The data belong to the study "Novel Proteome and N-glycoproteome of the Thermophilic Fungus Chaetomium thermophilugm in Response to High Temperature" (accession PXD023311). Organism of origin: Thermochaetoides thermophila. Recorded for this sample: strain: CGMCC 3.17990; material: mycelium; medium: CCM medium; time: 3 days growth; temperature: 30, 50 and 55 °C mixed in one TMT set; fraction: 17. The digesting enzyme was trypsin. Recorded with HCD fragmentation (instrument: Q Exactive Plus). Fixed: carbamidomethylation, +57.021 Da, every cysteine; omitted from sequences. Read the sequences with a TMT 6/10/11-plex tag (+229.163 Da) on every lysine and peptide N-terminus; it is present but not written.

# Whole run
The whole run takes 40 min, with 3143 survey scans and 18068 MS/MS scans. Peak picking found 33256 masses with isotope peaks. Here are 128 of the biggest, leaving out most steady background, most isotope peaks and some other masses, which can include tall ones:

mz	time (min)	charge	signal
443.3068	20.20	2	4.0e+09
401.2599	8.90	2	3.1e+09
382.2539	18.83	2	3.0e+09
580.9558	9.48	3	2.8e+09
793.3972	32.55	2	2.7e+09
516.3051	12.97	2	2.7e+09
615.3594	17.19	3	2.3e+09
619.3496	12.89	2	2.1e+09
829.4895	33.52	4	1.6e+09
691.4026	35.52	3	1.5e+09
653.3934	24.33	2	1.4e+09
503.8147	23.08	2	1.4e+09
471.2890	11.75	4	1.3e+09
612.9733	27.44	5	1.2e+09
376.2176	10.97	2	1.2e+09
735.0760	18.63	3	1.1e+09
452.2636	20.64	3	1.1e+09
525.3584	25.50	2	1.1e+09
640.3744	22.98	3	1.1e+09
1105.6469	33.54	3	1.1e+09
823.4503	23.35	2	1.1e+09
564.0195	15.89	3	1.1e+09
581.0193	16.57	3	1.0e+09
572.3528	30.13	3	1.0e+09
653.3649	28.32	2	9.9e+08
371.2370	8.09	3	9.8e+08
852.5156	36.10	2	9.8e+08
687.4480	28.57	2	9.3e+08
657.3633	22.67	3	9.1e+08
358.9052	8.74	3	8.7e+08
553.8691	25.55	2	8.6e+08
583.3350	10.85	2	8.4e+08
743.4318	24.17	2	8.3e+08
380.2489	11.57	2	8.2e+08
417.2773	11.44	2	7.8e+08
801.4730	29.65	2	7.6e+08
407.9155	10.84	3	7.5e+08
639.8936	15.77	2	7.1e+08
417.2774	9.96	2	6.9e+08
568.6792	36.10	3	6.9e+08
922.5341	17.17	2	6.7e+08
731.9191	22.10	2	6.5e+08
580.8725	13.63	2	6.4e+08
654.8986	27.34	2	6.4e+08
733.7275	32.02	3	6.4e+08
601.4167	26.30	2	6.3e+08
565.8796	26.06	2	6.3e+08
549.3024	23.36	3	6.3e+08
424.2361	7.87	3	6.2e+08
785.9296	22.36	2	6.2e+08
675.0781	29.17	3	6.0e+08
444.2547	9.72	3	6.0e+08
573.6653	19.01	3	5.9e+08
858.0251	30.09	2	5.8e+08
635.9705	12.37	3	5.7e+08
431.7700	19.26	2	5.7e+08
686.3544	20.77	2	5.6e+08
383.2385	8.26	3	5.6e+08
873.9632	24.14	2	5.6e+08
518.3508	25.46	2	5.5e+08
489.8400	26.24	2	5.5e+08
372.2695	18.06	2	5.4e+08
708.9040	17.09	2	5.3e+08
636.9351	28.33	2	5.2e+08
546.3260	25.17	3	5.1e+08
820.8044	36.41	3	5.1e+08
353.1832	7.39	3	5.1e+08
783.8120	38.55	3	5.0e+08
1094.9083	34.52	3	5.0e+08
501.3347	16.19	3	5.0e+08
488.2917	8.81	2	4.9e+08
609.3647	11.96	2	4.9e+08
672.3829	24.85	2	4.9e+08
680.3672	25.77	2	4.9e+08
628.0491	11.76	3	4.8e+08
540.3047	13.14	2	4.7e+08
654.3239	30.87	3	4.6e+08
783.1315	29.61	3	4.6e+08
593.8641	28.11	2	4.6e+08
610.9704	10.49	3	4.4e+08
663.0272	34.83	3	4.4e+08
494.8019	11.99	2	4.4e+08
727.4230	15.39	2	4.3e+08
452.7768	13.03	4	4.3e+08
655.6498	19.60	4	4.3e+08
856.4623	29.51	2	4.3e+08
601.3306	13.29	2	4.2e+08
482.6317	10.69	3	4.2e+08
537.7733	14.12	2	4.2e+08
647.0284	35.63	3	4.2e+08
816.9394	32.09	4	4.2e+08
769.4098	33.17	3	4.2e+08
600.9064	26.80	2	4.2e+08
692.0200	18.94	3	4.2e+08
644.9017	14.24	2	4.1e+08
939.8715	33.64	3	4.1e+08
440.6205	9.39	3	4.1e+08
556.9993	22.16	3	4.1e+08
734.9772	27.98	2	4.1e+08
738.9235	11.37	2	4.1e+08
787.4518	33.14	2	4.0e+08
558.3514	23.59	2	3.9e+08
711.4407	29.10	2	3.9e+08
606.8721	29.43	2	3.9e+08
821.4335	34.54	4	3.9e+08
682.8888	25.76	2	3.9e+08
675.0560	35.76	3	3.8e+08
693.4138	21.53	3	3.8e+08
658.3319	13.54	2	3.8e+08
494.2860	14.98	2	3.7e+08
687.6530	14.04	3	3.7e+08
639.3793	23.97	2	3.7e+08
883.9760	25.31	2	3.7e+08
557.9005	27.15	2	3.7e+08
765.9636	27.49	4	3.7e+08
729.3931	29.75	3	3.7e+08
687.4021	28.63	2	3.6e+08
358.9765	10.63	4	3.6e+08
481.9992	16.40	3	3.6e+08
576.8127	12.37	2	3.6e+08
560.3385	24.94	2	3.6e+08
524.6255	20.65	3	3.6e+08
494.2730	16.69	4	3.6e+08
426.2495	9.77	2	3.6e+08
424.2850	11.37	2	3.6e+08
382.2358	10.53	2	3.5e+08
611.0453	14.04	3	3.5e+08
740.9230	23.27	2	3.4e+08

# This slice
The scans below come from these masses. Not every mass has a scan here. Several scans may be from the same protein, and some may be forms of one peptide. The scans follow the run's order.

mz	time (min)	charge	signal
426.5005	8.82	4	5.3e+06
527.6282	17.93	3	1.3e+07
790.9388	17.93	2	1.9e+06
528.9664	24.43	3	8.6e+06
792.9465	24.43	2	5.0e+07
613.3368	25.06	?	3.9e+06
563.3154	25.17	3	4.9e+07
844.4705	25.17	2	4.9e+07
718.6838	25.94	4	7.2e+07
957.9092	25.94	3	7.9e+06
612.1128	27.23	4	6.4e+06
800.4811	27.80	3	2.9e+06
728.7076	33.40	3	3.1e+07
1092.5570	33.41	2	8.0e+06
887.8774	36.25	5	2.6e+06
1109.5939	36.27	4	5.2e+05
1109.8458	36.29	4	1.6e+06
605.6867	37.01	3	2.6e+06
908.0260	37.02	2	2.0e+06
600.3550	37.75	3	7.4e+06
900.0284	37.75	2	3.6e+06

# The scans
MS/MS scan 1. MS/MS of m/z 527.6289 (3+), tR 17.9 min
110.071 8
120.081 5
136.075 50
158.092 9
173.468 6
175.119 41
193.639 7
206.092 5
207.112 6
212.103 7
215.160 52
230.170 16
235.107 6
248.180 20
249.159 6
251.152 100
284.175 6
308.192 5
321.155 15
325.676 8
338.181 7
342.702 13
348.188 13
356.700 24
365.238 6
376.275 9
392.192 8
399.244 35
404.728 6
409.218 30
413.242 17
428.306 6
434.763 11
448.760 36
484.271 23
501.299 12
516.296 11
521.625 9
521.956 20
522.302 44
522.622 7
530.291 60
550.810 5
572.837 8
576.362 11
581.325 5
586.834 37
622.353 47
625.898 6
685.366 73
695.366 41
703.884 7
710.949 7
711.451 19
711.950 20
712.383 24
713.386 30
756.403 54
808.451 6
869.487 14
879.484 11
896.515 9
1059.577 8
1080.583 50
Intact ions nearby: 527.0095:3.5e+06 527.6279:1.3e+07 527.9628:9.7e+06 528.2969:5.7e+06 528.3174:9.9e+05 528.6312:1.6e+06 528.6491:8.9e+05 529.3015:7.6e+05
Peptide call: RDPNLAYIAYR (firm, 99%)
Source protein: Clathrin heavy chain (CTHT_0072960, G0SHQ1, Chaetomium thermophilum)
Peaks accounted for:
m/z 175.119: y1
m/z 338.181: y2
m/z 409.218: y3
m/z 522.302: y4
m/z 685.366: y5
m/z 756.403: y6
m/z 869.487: y7
m/z 1080.583: y9
m/z 193.639: b1++
m/z 501.299: b2
m/z 251.152: b2++
m/z 356.700: b4++
m/z 413.242: b5++
m/z 896.515: b6
m/z 448.760: b6++
m/z 1059.577: b7
m/z 530.291: b7++
m/z 586.834: b8++
m/z 622.353: b9++
m/z 703.884: b10++
m/z 158.092: y1-NH3
m/z 321.155: y2-NH3
m/z 392.192: y3-NH3
m/z 484.271: b2-NH3
m/z 581.325: b3-NH3
m/z 695.366: b4-NH3
m/z 348.188: b4-NH3++
m/z 808.451: b5-NH3
m/z 404.728: b5-NH3++
m/z 879.484: b6-NH3
m/z 521.625: prec-H2O+++
m/z 521.956: prec-NH3+++
m/z 207.112: int. AY-CO
m/z 212.103: int. PN
m/z 235.107: int. AY
m/z 136.075: imm Y
m/z 230.170: cleaved tag

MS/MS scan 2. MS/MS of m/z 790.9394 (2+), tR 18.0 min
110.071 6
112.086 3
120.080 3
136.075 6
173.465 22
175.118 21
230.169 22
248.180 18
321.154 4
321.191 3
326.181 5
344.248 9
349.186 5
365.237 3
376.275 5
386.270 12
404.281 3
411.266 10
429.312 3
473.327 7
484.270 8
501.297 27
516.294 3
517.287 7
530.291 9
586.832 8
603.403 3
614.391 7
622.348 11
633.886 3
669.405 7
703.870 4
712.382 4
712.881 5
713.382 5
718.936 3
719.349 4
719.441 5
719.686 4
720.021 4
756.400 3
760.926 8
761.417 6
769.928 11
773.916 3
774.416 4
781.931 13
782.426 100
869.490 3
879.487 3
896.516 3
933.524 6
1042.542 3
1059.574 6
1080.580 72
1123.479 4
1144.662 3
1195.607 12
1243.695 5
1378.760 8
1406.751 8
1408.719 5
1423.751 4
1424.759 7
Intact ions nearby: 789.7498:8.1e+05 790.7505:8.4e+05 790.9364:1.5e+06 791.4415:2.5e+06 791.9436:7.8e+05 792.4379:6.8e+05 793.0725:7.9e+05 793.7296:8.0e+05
Same neutral mass as scan 1, at another charge and at about the same time. The peaks in common include scan 1's b7, b7++, b8++, b9++, y1, y6, y7 and y9.
Peptide call: RDPNLAYIAYR (firm, 99%)
Source protein: Clathrin heavy chain (CTHT_0072960, G0SHQ1, Chaetomium thermophilum)
Peaks accounted for:
m/z 175.118: y1
m/z 756.400: y6
m/z 869.490: y7
m/z 1080.580: y9
m/z 1195.607: y10
m/z 386.270: b1
m/z 501.297: b2
m/z 896.516: b6
m/z 1059.574: b7
m/z 530.291: b7++
m/z 586.832: b8++
m/z 1243.695: b9
m/z 622.348: b9++
m/z 1406.751: b10
m/z 321.154: y2-NH3
m/z 484.270: b2-NH3
m/z 879.487: b6-NH3
m/z 1042.542: b7-NH3
m/z 1378.760: a10
m/z 781.931: prec-H2O++
m/z 782.426: prec-NH3++
m/z 112.086: imm R-NH3
m/z 136.075: imm Y
m/z 230.169: cleaved tag

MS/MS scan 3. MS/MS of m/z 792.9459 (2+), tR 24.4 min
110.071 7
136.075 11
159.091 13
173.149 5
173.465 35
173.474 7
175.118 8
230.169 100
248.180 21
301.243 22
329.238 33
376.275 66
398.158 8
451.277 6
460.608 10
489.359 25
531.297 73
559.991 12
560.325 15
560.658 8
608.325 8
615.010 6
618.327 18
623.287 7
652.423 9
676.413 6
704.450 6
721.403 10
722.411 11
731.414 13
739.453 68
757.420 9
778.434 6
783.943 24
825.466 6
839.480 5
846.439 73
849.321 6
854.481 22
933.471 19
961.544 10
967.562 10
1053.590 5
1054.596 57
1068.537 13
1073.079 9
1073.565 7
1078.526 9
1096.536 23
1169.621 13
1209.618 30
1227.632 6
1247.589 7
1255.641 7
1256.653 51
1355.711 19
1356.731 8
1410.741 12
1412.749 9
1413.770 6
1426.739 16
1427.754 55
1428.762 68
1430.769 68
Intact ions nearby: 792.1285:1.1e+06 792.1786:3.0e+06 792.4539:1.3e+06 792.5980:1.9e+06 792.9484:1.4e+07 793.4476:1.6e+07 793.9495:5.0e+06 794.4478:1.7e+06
Peptide call: VSDSIDSYIK (firm, 99%)
Source protein: Clathrin heavy chain (CTHT_0072960, G0SHQ1, Chaetomium thermophilum)
Peaks accounted for:
m/z 376.275: y1
m/z 489.359: y2
m/z 652.423: y3
m/z 739.453: y4
m/z 854.481: y5
m/z 967.562: y6
m/z 1054.596: y7
m/z 1169.621: y8
m/z 1256.653: y9
m/z 329.238: b1
m/z 531.297: b3
m/z 618.327: b4
m/z 731.414: b5
m/z 846.439: b6
m/z 933.471: b7
m/z 1096.536: b8
m/z 1209.618: b9
m/z 1078.526: b8-H2O
m/z 301.243: a1
m/z 1068.537: a8
m/z 783.943: prec-H2O++
m/z 136.075: imm Y
m/z 230.169: cleaved tag

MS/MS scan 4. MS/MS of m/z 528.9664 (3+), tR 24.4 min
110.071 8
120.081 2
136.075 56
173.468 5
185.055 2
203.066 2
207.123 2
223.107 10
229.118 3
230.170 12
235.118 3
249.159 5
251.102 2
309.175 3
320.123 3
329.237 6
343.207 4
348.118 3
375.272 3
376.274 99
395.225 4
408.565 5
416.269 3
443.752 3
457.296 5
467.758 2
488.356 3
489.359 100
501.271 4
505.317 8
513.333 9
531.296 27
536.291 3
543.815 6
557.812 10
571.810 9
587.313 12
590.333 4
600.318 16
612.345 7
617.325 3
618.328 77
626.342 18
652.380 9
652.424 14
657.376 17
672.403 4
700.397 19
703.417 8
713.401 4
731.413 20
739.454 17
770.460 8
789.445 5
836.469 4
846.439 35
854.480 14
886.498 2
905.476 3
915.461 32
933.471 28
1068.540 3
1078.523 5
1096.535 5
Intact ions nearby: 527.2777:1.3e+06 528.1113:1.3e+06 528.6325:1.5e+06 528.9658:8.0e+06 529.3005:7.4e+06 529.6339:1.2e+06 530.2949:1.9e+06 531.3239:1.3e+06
The same neutral mass as scan 3, at another charge and at about the same time. Recurring here: that scan's b6, b7, b8, y1, y2, y3, y4 and y5.
Peptide call: VSDSIDSYIK (firm, 99%)
Source protein: Clathrin heavy chain (CTHT_0072960, G0SHQ1, Chaetomium thermophilum)
Peaks accounted for:
m/z 376.274: y1
m/z 489.359: y2
m/z 652.424: y3
m/z 739.454: y4
m/z 854.480: y5
m/z 329.237: b1
m/z 416.269: b2
m/z 531.296: b3
m/z 618.328: b4
m/z 731.413: b5
m/z 846.439: b6
m/z 933.471: b7
m/z 1096.535: b8
m/z 836.469: y5-H2O
m/z 600.318: b4-H2O
m/z 713.401: b5-H2O
m/z 915.461: b7-H2O
m/z 1078.523: b8-H2O
m/z 590.333: a4
m/z 703.417: a5
m/z 905.476: a7
m/z 1068.540: a8
m/z 185.055: int. SD-H2O
m/z 203.066: int. SD
m/z 223.107: int. SY-CO
m/z 229.118: int. ID
m/z 251.102: int. SY
m/z 136.075: imm Y
m/z 230.170: cleaved tag
Likely interfering peptide: NWGLPHFEK, 3+, precursor 529.30. Ions: y2 505.317, b3 587.313, b4 700.397, y4 789.445, y5 886.498

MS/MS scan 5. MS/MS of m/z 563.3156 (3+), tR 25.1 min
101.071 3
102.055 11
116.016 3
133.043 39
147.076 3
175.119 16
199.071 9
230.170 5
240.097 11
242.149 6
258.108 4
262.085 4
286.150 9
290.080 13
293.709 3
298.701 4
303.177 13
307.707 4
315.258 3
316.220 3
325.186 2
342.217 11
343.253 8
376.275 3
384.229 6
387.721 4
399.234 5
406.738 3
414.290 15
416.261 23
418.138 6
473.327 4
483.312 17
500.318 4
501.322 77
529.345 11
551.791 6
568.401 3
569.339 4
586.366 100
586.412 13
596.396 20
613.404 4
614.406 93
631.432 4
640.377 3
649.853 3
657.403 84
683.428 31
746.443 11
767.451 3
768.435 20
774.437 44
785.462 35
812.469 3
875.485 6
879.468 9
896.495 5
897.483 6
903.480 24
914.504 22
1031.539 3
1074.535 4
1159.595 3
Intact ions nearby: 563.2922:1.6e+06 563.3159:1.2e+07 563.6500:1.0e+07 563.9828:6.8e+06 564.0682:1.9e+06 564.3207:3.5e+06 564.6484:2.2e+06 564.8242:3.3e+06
Peptide call: IASLCEQAGLLQR (firm, 99%)
Source protein: Clathrin heavy chain (CTHT_0072960, G0SHQ1, Chaetomium thermophilum)
Peaks accounted for:
m/z 175.119: y1
m/z 303.177: y2
m/z 416.261: y3
m/z 529.345: y4
m/z 586.366: y5
m/z 657.403: y6
m/z 785.462: y7
m/z 914.504: y8
m/z 1074.535: y9
m/z 343.253: b1
m/z 414.290: b2
m/z 501.322: b3
m/z 614.406: b4
m/z 774.437: b5
m/z 903.480: b6
m/z 1031.539: b7
m/z 1159.595: b9
m/z 286.150: y2-NH3
m/z 399.234: y3-NH3
m/z 569.339: y5-NH3
m/z 640.377: y6-NH3
m/z 768.435: y7-NH3
m/z 896.495: y8-H2O
m/z 897.483: y8-NH3
m/z 483.312: b3-H2O
m/z 596.396: b4-H2O
m/z 315.258: a1
m/z 473.327: a3
m/z 586.412: a4
m/z 746.443: a5
m/z 875.485: a6
m/z 240.097: int. EQ-H2O
m/z 242.149: int. LQ
m/z 258.108: int. EQ
m/z 262.085: int. CE-CO
m/z 290.080: int. CE
m/z 418.138: int. CEQ
m/z 101.071: imm Q
m/z 102.055: imm E
m/z 133.043: imm C(cam)
m/z 230.170: cleaved tag

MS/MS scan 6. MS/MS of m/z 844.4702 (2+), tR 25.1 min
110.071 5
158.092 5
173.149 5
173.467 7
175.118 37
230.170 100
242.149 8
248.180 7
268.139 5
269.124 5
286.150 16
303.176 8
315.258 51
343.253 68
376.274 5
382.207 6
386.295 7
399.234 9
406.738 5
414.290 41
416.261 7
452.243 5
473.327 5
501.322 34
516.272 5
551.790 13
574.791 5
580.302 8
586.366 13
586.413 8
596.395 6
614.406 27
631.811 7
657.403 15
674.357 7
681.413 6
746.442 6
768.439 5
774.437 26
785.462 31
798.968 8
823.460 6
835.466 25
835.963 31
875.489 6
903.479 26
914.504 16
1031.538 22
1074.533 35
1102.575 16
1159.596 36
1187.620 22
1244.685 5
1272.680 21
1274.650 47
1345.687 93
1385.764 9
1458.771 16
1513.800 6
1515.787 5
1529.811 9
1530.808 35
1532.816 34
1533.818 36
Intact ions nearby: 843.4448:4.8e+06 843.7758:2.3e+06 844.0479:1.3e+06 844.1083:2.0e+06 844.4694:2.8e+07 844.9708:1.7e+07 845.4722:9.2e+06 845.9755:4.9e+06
Same neutral mass as scan 5, in a different charge state and at about the same time. Recurring here: scan 5's y1, y2, y3, y5, y6, y7, y8 and y9.
Peptide call: IASLCEQAGLLQR (firm, 99%)
Source protein: Clathrin heavy chain (CTHT_0072960, G0SHQ1, Chaetomium thermophilum)
Peaks accounted for:
m/z 175.118: y1
m/z 303.176: y2
m/z 416.261: y3
m/z 586.366: y5
m/z 657.403: y6
m/z 785.462: y7
m/z 914.504: y8
m/z 1074.533: y9
m/z 1187.620: y10
m/z 1274.650: y11
m/z 1345.687: y12
m/z 343.253: b1
m/z 414.290: b2
m/z 501.322: b3
m/z 614.406: b4
m/z 774.437: b5
m/z 903.479: b6
m/z 1031.538: b7
m/z 1102.575: b8
m/z 1159.596: b9
m/z 1272.680: b10
m/z 1385.764: b11
m/z 158.092: y1-NH3
m/z 286.150: y2-NH3
m/z 399.234: y3-NH3
m/z 768.439: y7-NH3
m/z 596.395: b4-H2O
m/z 315.258: a1
m/z 386.295: a2
m/z 473.327: a3
m/z 586.413: a4
m/z 746.442: a5
m/z 875.489: a6
m/z 1244.685: a10
m/z 835.466: prec-H2O++
m/z 835.963: prec-NH3++
m/z 242.149: int. LQ
m/z 230.170: cleaved tag

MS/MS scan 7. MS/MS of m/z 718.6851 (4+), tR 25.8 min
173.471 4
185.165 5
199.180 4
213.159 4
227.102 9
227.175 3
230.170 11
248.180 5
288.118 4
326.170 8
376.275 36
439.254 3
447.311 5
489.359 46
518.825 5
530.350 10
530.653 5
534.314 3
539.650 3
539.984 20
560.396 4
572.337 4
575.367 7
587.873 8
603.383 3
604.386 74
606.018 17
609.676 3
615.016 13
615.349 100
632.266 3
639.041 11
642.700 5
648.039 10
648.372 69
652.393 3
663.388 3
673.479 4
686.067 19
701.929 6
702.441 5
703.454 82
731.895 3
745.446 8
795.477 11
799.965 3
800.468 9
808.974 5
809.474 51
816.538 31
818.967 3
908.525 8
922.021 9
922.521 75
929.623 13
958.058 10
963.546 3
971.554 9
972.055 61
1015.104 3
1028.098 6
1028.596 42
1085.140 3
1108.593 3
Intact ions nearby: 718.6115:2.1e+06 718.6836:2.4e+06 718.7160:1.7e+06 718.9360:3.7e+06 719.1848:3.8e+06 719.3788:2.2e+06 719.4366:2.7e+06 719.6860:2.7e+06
Peptide call: DKKDEVSQPEVLIVDLK (firm, 99%)
Source protein: Clathrin heavy chain (CTHT_0072960, G0SHQ1, Chaetomium thermophilum)
Peaks accounted for:
m/z 376.275: y1
m/z 489.359: y2
m/z 604.386: y3
m/z 703.454: y4
m/z 816.538: y5
m/z 929.623: y6
m/z 587.873: b4++
m/z 652.393: b5++
m/z 701.929: b6++
m/z 745.446: b7++
m/z 809.474: b8++
m/z 539.984: b8+++
m/z 572.337: b9+++
m/z 922.521: b10++
m/z 615.349: b10+++
m/z 972.055: b11++
m/z 648.372: b11+++
m/z 1028.596: b12++
m/z 686.067: b12+++
m/z 1085.140: b13++
m/z 800.468: b8-H2O++
m/z 963.546: b11-NH3++
m/z 185.165: int. VL-CO
m/z 199.180: int. LI-CO
m/z 213.159: int. VL
m/z 227.102: int. PE
m/z 227.175: int. LI
m/z 326.170: int. PEV
m/z 439.254: int. PEVL
m/z 230.170: cleaved tag

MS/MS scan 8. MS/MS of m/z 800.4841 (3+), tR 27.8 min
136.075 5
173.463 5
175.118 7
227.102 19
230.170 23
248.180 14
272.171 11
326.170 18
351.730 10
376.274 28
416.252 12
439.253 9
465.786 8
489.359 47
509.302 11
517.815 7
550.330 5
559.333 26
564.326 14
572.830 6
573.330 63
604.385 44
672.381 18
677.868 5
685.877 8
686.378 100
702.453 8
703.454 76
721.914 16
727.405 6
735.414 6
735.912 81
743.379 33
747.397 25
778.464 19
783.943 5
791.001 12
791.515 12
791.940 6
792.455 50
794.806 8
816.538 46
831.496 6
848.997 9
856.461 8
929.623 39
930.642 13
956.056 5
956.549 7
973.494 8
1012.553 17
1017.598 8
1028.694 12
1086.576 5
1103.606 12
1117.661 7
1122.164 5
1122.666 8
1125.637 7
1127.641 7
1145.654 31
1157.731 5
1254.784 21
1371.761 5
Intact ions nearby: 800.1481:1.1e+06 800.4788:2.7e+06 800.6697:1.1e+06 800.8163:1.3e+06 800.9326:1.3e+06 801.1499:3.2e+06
Against scan 7, this peptide measures about 472.28 Da lighter. The peaks in common include that scan's y1, y2, y3, y4, y5 and y6. Shifted by that mass, divided by the ion's charge: that scan's b4++ to 351.730 (b2++ here), b5++ to 416.252 (b3++ here), b6++ to 465.786 (b4++ here), b7++ to 509.302 (b5++ here), b8++ to 573.330 (b6++ here).
Peptide call: KDEVSQPEVLIVDLK (firm, 99%)
Source protein: Clathrin heavy chain (CTHT_0072960, G0SHQ1, Chaetomium thermophilum)
Peaks accounted for:
m/z 376.274: y1
m/z 489.359: y2
m/z 604.385: y3
m/z 703.454: y4
m/z 816.538: y5
m/z 929.623: y6
m/z 1028.694: y7
m/z 1157.731: y8
m/z 1254.784: y9
m/z 702.453: b2
m/z 351.730: b2++
m/z 831.496: b3
m/z 416.252: b3++
m/z 465.786: b4++
m/z 1017.598: b5
m/z 509.302: b5++
m/z 1145.654: b6
m/z 573.330: b6++
m/z 1371.761: b8
m/z 686.378: b8++
m/z 735.912: b9++
m/z 792.455: b10++
m/z 848.997: b11++
m/z 1127.641: b6-H2O
m/z 564.326: b6-H2O++
m/z 677.868: b8-NH3++
m/z 727.405: b9-NH3++
m/z 783.943: b10-NH3++
m/z 1117.661: a6
m/z 794.806: prec-NH3+++
m/z 227.102: int. PE
m/z 326.170: int. PEV
m/z 439.253: int. PEVL
m/z 230.170: cleaved tag

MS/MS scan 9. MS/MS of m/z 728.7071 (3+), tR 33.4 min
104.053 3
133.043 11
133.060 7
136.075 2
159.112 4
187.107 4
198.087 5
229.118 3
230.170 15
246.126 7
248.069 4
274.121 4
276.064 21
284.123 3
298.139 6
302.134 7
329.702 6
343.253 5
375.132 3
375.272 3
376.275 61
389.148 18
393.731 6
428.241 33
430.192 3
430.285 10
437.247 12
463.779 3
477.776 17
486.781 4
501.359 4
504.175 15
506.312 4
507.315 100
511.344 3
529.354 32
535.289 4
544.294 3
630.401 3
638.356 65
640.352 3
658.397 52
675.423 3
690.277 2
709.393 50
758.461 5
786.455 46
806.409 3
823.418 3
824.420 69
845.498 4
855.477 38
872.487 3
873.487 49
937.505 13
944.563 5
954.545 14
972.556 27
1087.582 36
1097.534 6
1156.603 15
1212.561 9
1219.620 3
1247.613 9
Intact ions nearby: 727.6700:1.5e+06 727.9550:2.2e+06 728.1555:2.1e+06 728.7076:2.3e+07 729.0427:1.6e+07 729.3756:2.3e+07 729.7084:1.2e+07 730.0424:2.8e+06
Peptide call: LSVEQSVDCLDAMMK (firm, 99%)
Source protein: Clathrin heavy chain (CTHT_0072960, G0SHQ1, Chaetomium thermophilum)
Peaks accounted for:
m/z 376.275: y1
m/z 507.315: y2
m/z 638.356: y3
m/z 709.393: y4
m/z 824.420: y5
m/z 937.505: y6
m/z 1097.534: y7
m/z 1212.561: y8
m/z 343.253: b1
m/z 430.285: b2
m/z 529.354: b3
m/z 658.397: b4
m/z 786.455: b5
m/z 873.487: b6
m/z 972.556: b7
m/z 1087.582: b8
m/z 1247.613: b9
m/z 806.409: y5-H2O
m/z 511.344: b3-H2O
m/z 855.477: b6-H2O
m/z 954.545: b7-H2O
m/z 501.359: a3
m/z 630.401: a4
m/z 758.461: a5
m/z 845.498: a6
m/z 944.563: a7
m/z 1219.620: a9
m/z 159.112: int. SV-CO
m/z 187.107: int. SV
m/z 229.118: int. VE
m/z 246.126: int. CL-CO
m/z 248.069: int. DC-CO
m/z 274.121: int. CL
m/z 276.064: int. DC
m/z 284.123: int. SVD-H2O
m/z 302.134: int. SVD
m/z 375.132: int. VDC
m/z 389.148: int. DCL
m/z 430.192: int. QSVD
m/z 504.175: int. DCLD
m/z 104.053: imm M
m/z 133.043: imm C(cam)
m/z 230.170: cleaved tag

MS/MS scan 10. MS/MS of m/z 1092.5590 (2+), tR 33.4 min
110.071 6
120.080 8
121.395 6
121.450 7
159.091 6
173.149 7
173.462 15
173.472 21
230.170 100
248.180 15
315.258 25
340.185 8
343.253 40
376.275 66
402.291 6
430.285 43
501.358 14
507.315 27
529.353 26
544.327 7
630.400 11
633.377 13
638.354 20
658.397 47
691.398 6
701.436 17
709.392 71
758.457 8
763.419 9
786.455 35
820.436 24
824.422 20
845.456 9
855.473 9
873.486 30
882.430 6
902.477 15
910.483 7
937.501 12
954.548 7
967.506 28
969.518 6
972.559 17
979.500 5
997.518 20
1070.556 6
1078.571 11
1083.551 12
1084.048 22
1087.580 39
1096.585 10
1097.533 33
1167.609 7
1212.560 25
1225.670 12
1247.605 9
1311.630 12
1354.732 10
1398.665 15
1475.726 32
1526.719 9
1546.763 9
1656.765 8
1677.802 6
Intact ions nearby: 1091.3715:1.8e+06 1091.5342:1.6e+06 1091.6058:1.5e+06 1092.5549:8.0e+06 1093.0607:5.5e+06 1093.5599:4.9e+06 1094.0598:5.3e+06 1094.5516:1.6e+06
Same neutral mass as scan 9, at another charge and at about the same time. Shared peaks include that scan's y1, y2, y3, y4, y5, y6, y7 and y8.
Peptide call: LSVEQSVDCLDAMMK (firm, 99%)
Source protein: Clathrin heavy chain (CTHT_0072960, G0SHQ1, Chaetomium thermophilum)
Peaks accounted for:
m/z 376.275: y1
m/z 507.315: y2
m/z 638.354: y3
m/z 709.392: y4
m/z 824.422: y5
m/z 937.501: y6
m/z 1097.533: y7
m/z 1212.560: y8
m/z 1311.630: y9
m/z 1398.665: y10
m/z 1526.719: y11
m/z 343.253: b1
m/z 430.285: b2
m/z 529.353: b3
m/z 658.397: b4
m/z 786.455: b5
m/z 873.486: b6
m/z 972.559: b7
m/z 1087.580: b8
m/z 1247.605: b9
m/z 1475.726: b11
m/z 1546.763: b12
m/z 1677.802: b13
m/z 855.473: b6-H2O
m/z 954.548: b7-H2O
m/z 1070.556: b8-NH3
m/z 315.258: a1
m/z 402.291: a2
m/z 501.358: a3
m/z 630.400: a4
m/z 758.457: a5
m/z 1083.551: prec-H2O++
m/z 1084.048: prec-NH3++
m/z 230.170: cleaved tag

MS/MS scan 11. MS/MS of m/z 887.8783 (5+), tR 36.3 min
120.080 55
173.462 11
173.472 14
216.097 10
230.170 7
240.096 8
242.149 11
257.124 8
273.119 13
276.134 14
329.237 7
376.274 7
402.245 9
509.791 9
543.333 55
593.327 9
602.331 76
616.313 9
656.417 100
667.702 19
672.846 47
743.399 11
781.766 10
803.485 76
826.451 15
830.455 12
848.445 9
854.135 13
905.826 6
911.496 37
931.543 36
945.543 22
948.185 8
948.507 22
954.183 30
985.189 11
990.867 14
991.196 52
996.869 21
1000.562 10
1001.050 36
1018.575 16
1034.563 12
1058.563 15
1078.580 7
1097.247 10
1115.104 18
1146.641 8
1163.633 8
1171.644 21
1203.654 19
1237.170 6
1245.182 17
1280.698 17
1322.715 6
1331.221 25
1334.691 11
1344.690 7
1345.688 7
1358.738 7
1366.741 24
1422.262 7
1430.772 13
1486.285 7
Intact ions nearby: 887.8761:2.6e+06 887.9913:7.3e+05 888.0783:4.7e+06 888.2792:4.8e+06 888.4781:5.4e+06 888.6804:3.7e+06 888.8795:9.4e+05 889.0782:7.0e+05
Peptide call: VVDIFQSQGMIQQATAFLLDALKDNRPEHGHLQTR (firm, 99%)
Source protein: Clathrin heavy chain (CTHT_0072960, G0SHQ1, Chaetomium thermophilum)
Peaks accounted for:
m/z 848.445: y7
m/z 1344.690: y11
m/z 672.846: y11++
m/z 1001.050: y15++
m/z 667.702: y15+++
m/z 1058.563: y16++
m/z 1115.104: y17++
m/z 1171.644: y18++
m/z 1245.182: y19++
m/z 830.455: y19+++
m/z 1280.698: y20++
m/z 854.135: y20+++
m/z 1331.221: y21++
m/z 1366.741: y22++
m/z 911.496: y22+++
m/z 1430.772: y23++
m/z 954.183: y23+++
m/z 996.869: y24+++
m/z 1034.563: y25+++
m/z 1097.247: y27+++
m/z 329.237: b1
m/z 543.333: b3
m/z 656.417: b4
m/z 803.485: b5
m/z 931.543: b6
m/z 1018.575: b7
m/z 1146.641: b8
m/z 1203.654: b9
m/z 1334.691: b10
m/z 1322.715: y21-NH3++
m/z 1422.262: y23-NH3++
m/z 1486.285: y24-NH3++
m/z 1000.562: b7-H2O
m/z 216.097: int. QS
m/z 242.149: int. IQ
m/z 257.124: int. QQ
m/z 273.119: int. SQG
m/z 276.134: int. FQ
m/z 120.080: imm F
m/z 230.170: cleaved tag
m/z 1345.688: y11 M+1

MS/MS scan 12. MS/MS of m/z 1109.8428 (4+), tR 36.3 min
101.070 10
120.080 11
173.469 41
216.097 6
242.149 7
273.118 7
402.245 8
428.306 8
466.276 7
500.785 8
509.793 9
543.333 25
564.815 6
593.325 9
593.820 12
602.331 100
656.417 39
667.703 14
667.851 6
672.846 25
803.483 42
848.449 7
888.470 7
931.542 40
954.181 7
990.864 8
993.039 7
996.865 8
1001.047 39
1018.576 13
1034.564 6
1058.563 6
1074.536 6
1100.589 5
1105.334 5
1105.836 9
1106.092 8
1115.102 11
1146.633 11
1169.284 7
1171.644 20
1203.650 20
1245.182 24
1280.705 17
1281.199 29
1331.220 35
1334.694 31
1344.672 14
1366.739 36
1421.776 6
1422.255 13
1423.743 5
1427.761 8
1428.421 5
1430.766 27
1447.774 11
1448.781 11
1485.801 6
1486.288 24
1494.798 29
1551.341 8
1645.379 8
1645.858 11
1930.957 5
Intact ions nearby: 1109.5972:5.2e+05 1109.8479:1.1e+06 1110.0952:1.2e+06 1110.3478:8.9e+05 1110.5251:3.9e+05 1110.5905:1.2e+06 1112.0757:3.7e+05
Peptide call: VVDIFQSQGMIQQATAFLLDALKDNRPEHGHLQTR picked at isotope +1 (good, 90%); VVDIFQSQGMIQ[Deamidated]QATAFLLDALKDNRPEHGHLQTR (speculative, 5%)
Source protein: Clathrin heavy chain (CTHT_0072960, G0SHQ1, Chaetomium thermophilum)
Peaks accounted for, taking the likeliest candidate:
m/z 848.449: y7
m/z 1074.536: y9
m/z 1344.672: y11
m/z 672.846: y11++
m/z 1001.047: y15++
m/z 667.703: y15+++
m/z 1058.563: y16++
m/z 1115.102: y17++
m/z 1171.644: y18++
m/z 1245.182: y19++
m/z 1280.705: y20++
m/z 1331.220: y21++
m/z 1366.739: y22++
m/z 1430.766: y23++
m/z 954.181: y23+++
m/z 1494.798: y24++
m/z 996.865: y24+++
m/z 1551.341: y25++
m/z 1034.564: y25+++
m/z 1645.379: y27++
m/z 428.306: b2
m/z 543.333: b3
m/z 656.417: b4
m/z 803.483: b5
m/z 931.542: b6
m/z 1018.576: b7
m/z 1146.633: b8
m/z 1203.650: b9
m/z 1334.694: b10
m/z 1447.774: b11
m/z 1106.092: y17-H2O++
m/z 1421.776: y23-H2O++
m/z 1422.255: y23-NH3++
m/z 1485.801: y24-H2O++
m/z 1486.288: y24-NH3++
m/z 1105.334: prec-NH3++++
m/z 216.097: int. QS
m/z 242.149: int. IQ
m/z 273.118: int. SQG
m/z 101.070: imm Q
m/z 120.080: imm F
m/z 1281.199: y20++ M+1
m/z 1448.781: b11 M+1

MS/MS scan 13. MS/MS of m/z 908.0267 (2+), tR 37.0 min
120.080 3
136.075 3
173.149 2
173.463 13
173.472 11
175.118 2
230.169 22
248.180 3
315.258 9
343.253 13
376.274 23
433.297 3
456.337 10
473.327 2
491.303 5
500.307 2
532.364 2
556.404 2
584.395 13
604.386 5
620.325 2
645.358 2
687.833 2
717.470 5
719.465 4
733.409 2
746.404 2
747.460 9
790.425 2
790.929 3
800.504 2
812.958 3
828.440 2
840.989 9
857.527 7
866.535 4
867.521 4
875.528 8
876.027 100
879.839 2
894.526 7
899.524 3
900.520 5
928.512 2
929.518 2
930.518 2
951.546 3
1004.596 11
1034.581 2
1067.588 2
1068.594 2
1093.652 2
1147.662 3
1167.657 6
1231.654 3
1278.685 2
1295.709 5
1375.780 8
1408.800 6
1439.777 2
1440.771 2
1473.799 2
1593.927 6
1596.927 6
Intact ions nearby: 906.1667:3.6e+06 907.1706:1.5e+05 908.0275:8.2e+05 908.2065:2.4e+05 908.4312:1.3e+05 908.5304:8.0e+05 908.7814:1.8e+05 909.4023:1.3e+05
Peptide call: ILQYFGM[Oxidation]LLDK (firm, 99%)
Source protein: Clathrin heavy chain (CTHT_0072960, G0SHQ1, Chaetomium thermophilum)
Peaks accounted for:
m/z 376.274: y1
m/z 491.303: y2
m/z 604.386: y3
m/z 717.470: y4
m/z 1068.594: y7
m/z 1231.654: y8
m/z 343.253: b1
m/z 456.337: b2
m/z 584.395: b3
m/z 747.460: b4
m/z 894.526: b5
m/z 951.546: b6
m/z 1439.777: b10
m/z 800.504: y5-CH4SO
m/z 857.527: y6-CH4SO
m/z 1004.596: y7-CH4SO
m/z 1167.657: y8-CH4SO
m/z 1295.709: y9-CH4SO
m/z 1408.800: y10-CH4SO
m/z 1034.581: b7-CH4SO
m/z 1147.662: b8-CH4SO
m/z 1375.780: b10-CH4SO
m/z 315.258: a1
m/z 556.404: a3
m/z 719.465: a4
m/z 866.535: a5
m/z 876.027: prec-CH4SO++
m/z 120.080: imm F
m/z 136.075: imm Y
m/z 230.169: cleaved tag
m/z 1440.771: b10 M+1

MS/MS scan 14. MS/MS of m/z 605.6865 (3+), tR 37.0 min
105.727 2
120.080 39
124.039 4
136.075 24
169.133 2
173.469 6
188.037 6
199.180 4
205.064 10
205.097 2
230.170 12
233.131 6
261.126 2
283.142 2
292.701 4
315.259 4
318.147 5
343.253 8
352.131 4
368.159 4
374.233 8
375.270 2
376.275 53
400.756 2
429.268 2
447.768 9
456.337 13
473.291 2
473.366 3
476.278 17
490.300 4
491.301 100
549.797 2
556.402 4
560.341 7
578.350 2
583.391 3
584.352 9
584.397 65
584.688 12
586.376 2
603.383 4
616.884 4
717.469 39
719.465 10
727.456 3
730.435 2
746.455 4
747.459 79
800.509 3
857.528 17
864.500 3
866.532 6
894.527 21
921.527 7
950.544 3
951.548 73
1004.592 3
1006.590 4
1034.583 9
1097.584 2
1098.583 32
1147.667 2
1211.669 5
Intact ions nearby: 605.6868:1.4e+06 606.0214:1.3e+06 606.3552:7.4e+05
The same neutral mass as scan 13, at another charge and at about the same time. Shared peaks include scan 13's b2, b3, b4, b5, b6, y1, y2 and y4.
Peptide call: ILQYFGM[Oxidation]LLDK (firm, 99%)
Source protein: Clathrin heavy chain (CTHT_0072960, G0SHQ1, Chaetomium thermophilum)
Peaks accounted for:
m/z 376.275: y1
m/z 491.301: y2
m/z 717.469: y4
m/z 864.500: y5
m/z 921.527: y6
m/z 343.253: b1
m/z 456.337: b2
m/z 584.397: b3
m/z 747.459: b4
m/z 894.527: b5
m/z 951.548: b6
m/z 1098.583: b7
m/z 1211.669: b8
m/z 473.291: y2-H2O
m/z 586.376: y3-H2O
m/z 800.509: y5-CH4SO
m/z 857.528: y6-CH4SO
m/z 1004.592: y7-CH4SO
m/z 730.435: b4-NH3
m/z 1034.583: b7-CH4SO
m/z 1147.667: b8-CH4SO
m/z 315.259: a1
m/z 556.402: a3
m/z 719.465: a4
m/z 866.532: a5
m/z 584.352: prec-CH4SO+++
m/z 205.064: int. GM[Oxidation]
m/z 205.097: int. FG
m/z 233.131: int. M[Oxidation]L-CO
m/z 261.126: int. M[Oxidation]L
m/z 318.147: int. GM[Oxidation]L
m/z 352.131: int. FGM[Oxidation]
m/z 368.159: int. YFG
m/z 120.080: imm F
m/z 136.075: imm Y
m/z 230.170: cleaved tag
m/z 584.688: prec-CH4SO+++ M+1

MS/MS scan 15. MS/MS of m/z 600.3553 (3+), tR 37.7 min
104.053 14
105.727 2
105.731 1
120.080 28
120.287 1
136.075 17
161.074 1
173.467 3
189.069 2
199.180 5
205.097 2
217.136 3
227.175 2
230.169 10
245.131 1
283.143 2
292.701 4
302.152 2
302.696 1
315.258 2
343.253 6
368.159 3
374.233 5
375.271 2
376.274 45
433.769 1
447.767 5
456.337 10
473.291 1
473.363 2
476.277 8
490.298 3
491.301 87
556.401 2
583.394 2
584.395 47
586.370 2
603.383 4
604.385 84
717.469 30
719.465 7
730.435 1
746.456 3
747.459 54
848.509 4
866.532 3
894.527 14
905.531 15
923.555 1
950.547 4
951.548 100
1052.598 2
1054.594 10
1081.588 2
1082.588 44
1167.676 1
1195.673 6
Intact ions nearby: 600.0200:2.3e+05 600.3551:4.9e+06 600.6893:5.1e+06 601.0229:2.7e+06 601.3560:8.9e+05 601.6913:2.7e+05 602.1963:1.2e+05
Compared with scan 14, the neutral mass is about 15.99 Da lighter. Shared peaks include that scan's b2, b3, b4, b5, b6, y1, y2 and y4. Moved by the same mass: scan 14's b7 to 1082.588, b8 to 1195.673, y5 to 848.509, y6 to 905.531.
Peptide call: ILQYFGMLLDK (firm, 99%)
Source protein: Clathrin heavy chain (CTHT_0072960, G0SHQ1, Chaetomium thermophilum)
Peaks accounted for:
m/z 376.274: y1
m/z 491.301: y2
m/z 604.385: y3
m/z 302.696: y3++
m/z 717.469: y4
m/z 848.509: y5
m/z 905.531: y6
m/z 1052.598: y7
m/z 343.253: b1
m/z 456.337: b2
m/z 584.395: b3
m/z 747.459: b4
m/z 894.527: b5
m/z 951.548: b6
m/z 1082.588: b7
m/z 1195.673: b8
m/z 473.291: y2-H2O
m/z 586.370: y3-H2O
m/z 730.435: b4-NH3
m/z 315.258: a1
m/z 556.401: a3
m/z 719.465: a4
m/z 866.532: a5
m/z 923.555: a6
m/z 1054.594: a7
m/z 1167.676: a8
m/z 161.074: int. GM-CO
m/z 189.069: int. GM
m/z 199.180: int. LL-CO
m/z 205.097: int. FG
m/z 217.136: int. ML-CO
m/z 227.175: int. LL
m/z 245.131: int. ML
m/z 302.152: int. GML
m/z 368.159: int. YFG
m/z 104.053: imm M
m/z 120.080: imm F
m/z 136.075: imm Y
m/z 230.169: cleaved tag

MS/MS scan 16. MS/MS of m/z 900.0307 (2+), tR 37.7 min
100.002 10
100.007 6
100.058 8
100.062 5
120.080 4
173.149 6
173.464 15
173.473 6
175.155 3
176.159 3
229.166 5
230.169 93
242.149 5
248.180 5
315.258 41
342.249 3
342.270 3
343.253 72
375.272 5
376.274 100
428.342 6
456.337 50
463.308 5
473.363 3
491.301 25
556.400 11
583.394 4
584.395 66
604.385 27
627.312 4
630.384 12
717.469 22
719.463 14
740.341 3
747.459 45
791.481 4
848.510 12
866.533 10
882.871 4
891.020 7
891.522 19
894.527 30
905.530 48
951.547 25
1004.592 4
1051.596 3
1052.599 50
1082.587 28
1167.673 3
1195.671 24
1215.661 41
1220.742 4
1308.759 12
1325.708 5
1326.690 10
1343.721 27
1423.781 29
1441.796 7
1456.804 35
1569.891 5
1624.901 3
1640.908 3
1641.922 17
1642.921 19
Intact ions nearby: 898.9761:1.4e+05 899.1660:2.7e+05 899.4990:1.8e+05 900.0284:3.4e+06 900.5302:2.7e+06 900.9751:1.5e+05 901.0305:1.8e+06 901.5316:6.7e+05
Same neutral mass as scan 15, at another charge and at about the same time. Shared peaks include that scan's b8, y1, y2, y3, y4, y5, y6 and y7.
Peptide call: ILQYFGMLLDK (firm, 99%)
Source protein: Clathrin heavy chain (CTHT_0072960, G0SHQ1, Chaetomium thermophilum)
Peaks accounted for:
m/z 376.274: y1
m/z 491.301: y2
m/z 604.385: y3
m/z 717.469: y4
m/z 848.510: y5
m/z 905.530: y6
m/z 1052.599: y7
m/z 1215.661: y8
m/z 1343.721: y9
m/z 1456.804: y10
m/z 343.253: b1
m/z 456.337: b2
m/z 584.395: b3
m/z 747.459: b4
m/z 894.527: b5
m/z 951.547: b6
m/z 1082.587: b7
m/z 1195.671: b8
m/z 1308.759: b9
m/z 1423.781: b10
m/z 1325.708: y9-H2O
m/z 1326.690: y9-NH3
m/z 315.258: a1
m/z 428.342: a2
m/z 556.400: a3
m/z 719.463: a4
m/z 866.533: a5
m/z 1167.673: a8
m/z 891.020: prec-H2O++
m/z 891.522: prec-NH3++
m/z 242.149: int. LQ
m/z 120.080: imm F
m/z 230.169: cleaved tag

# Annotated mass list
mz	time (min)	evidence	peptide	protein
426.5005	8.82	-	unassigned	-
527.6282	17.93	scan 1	RDPNLAYIAYR	Clathrin heavy chain (G0SHQ1)
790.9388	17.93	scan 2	RDPNLAYIAYR	Clathrin heavy chain (G0SHQ1)
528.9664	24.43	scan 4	VSDSIDSYIK	Clathrin heavy chain (G0SHQ1)
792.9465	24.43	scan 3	VSDSIDSYIK	Clathrin heavy chain (G0SHQ1)
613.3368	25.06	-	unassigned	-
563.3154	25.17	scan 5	IASLCEQAGLLQR	Clathrin heavy chain (G0SHQ1)
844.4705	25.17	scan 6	IASLCEQAGLLQR	Clathrin heavy chain (G0SHQ1)
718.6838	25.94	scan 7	DKKDEVSQPEVLIVDLK	Clathrin heavy chain (G0SHQ1)
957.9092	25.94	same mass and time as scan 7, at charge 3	DKKDEVSQPEVLIVDLK	Clathrin heavy chain (G0SHQ1)
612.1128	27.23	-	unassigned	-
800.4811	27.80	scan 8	KDEVSQPEVLIVDLK	Clathrin heavy chain (G0SHQ1)
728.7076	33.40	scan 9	LSVEQSVDCLDAMMK	Clathrin heavy chain (G0SHQ1)
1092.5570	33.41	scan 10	LSVEQSVDCLDAMMK	Clathrin heavy chain (G0SHQ1)
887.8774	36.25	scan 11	VVDIFQSQGMIQQATAFLLDALKDNRPEHGHLQTR	Clathrin heavy chain (G0SHQ1)
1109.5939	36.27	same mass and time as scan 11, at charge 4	VVDIFQSQGMIQQATAFLLDALKDNRPEHGHLQTR	Clathrin heavy chain (G0SHQ1)
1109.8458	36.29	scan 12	VVDIFQSQGMIQQATAFLLDALKDNRPEHGHLQTR picked at isotope +1	Clathrin heavy chain (G0SHQ1)
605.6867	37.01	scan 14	ILQYFGM[Oxidation]LLDK	Clathrin heavy chain (G0SHQ1)
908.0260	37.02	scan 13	ILQYFGM[Oxidation]LLDK	Clathrin heavy chain (G0SHQ1)
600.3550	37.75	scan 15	ILQYFGMLLDK	Clathrin heavy chain (G0SHQ1)
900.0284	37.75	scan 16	ILQYFGMLLDK	Clathrin heavy chain (G0SHQ1)

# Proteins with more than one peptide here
- Scans 1, 2, 3, 4, 5, 6, 7, 8, 9, 10, 11, 12, 13, 14, 15 and 16: 8 peptides of Clathrin heavy chain (CTHT_0072960, G0SHQ1, Chaetomium thermophilum). These scans cover residues 42-58, 417-427, 553-587, 617-629, 665-679, 920-930 and 1129-1138 of its 1682 residues.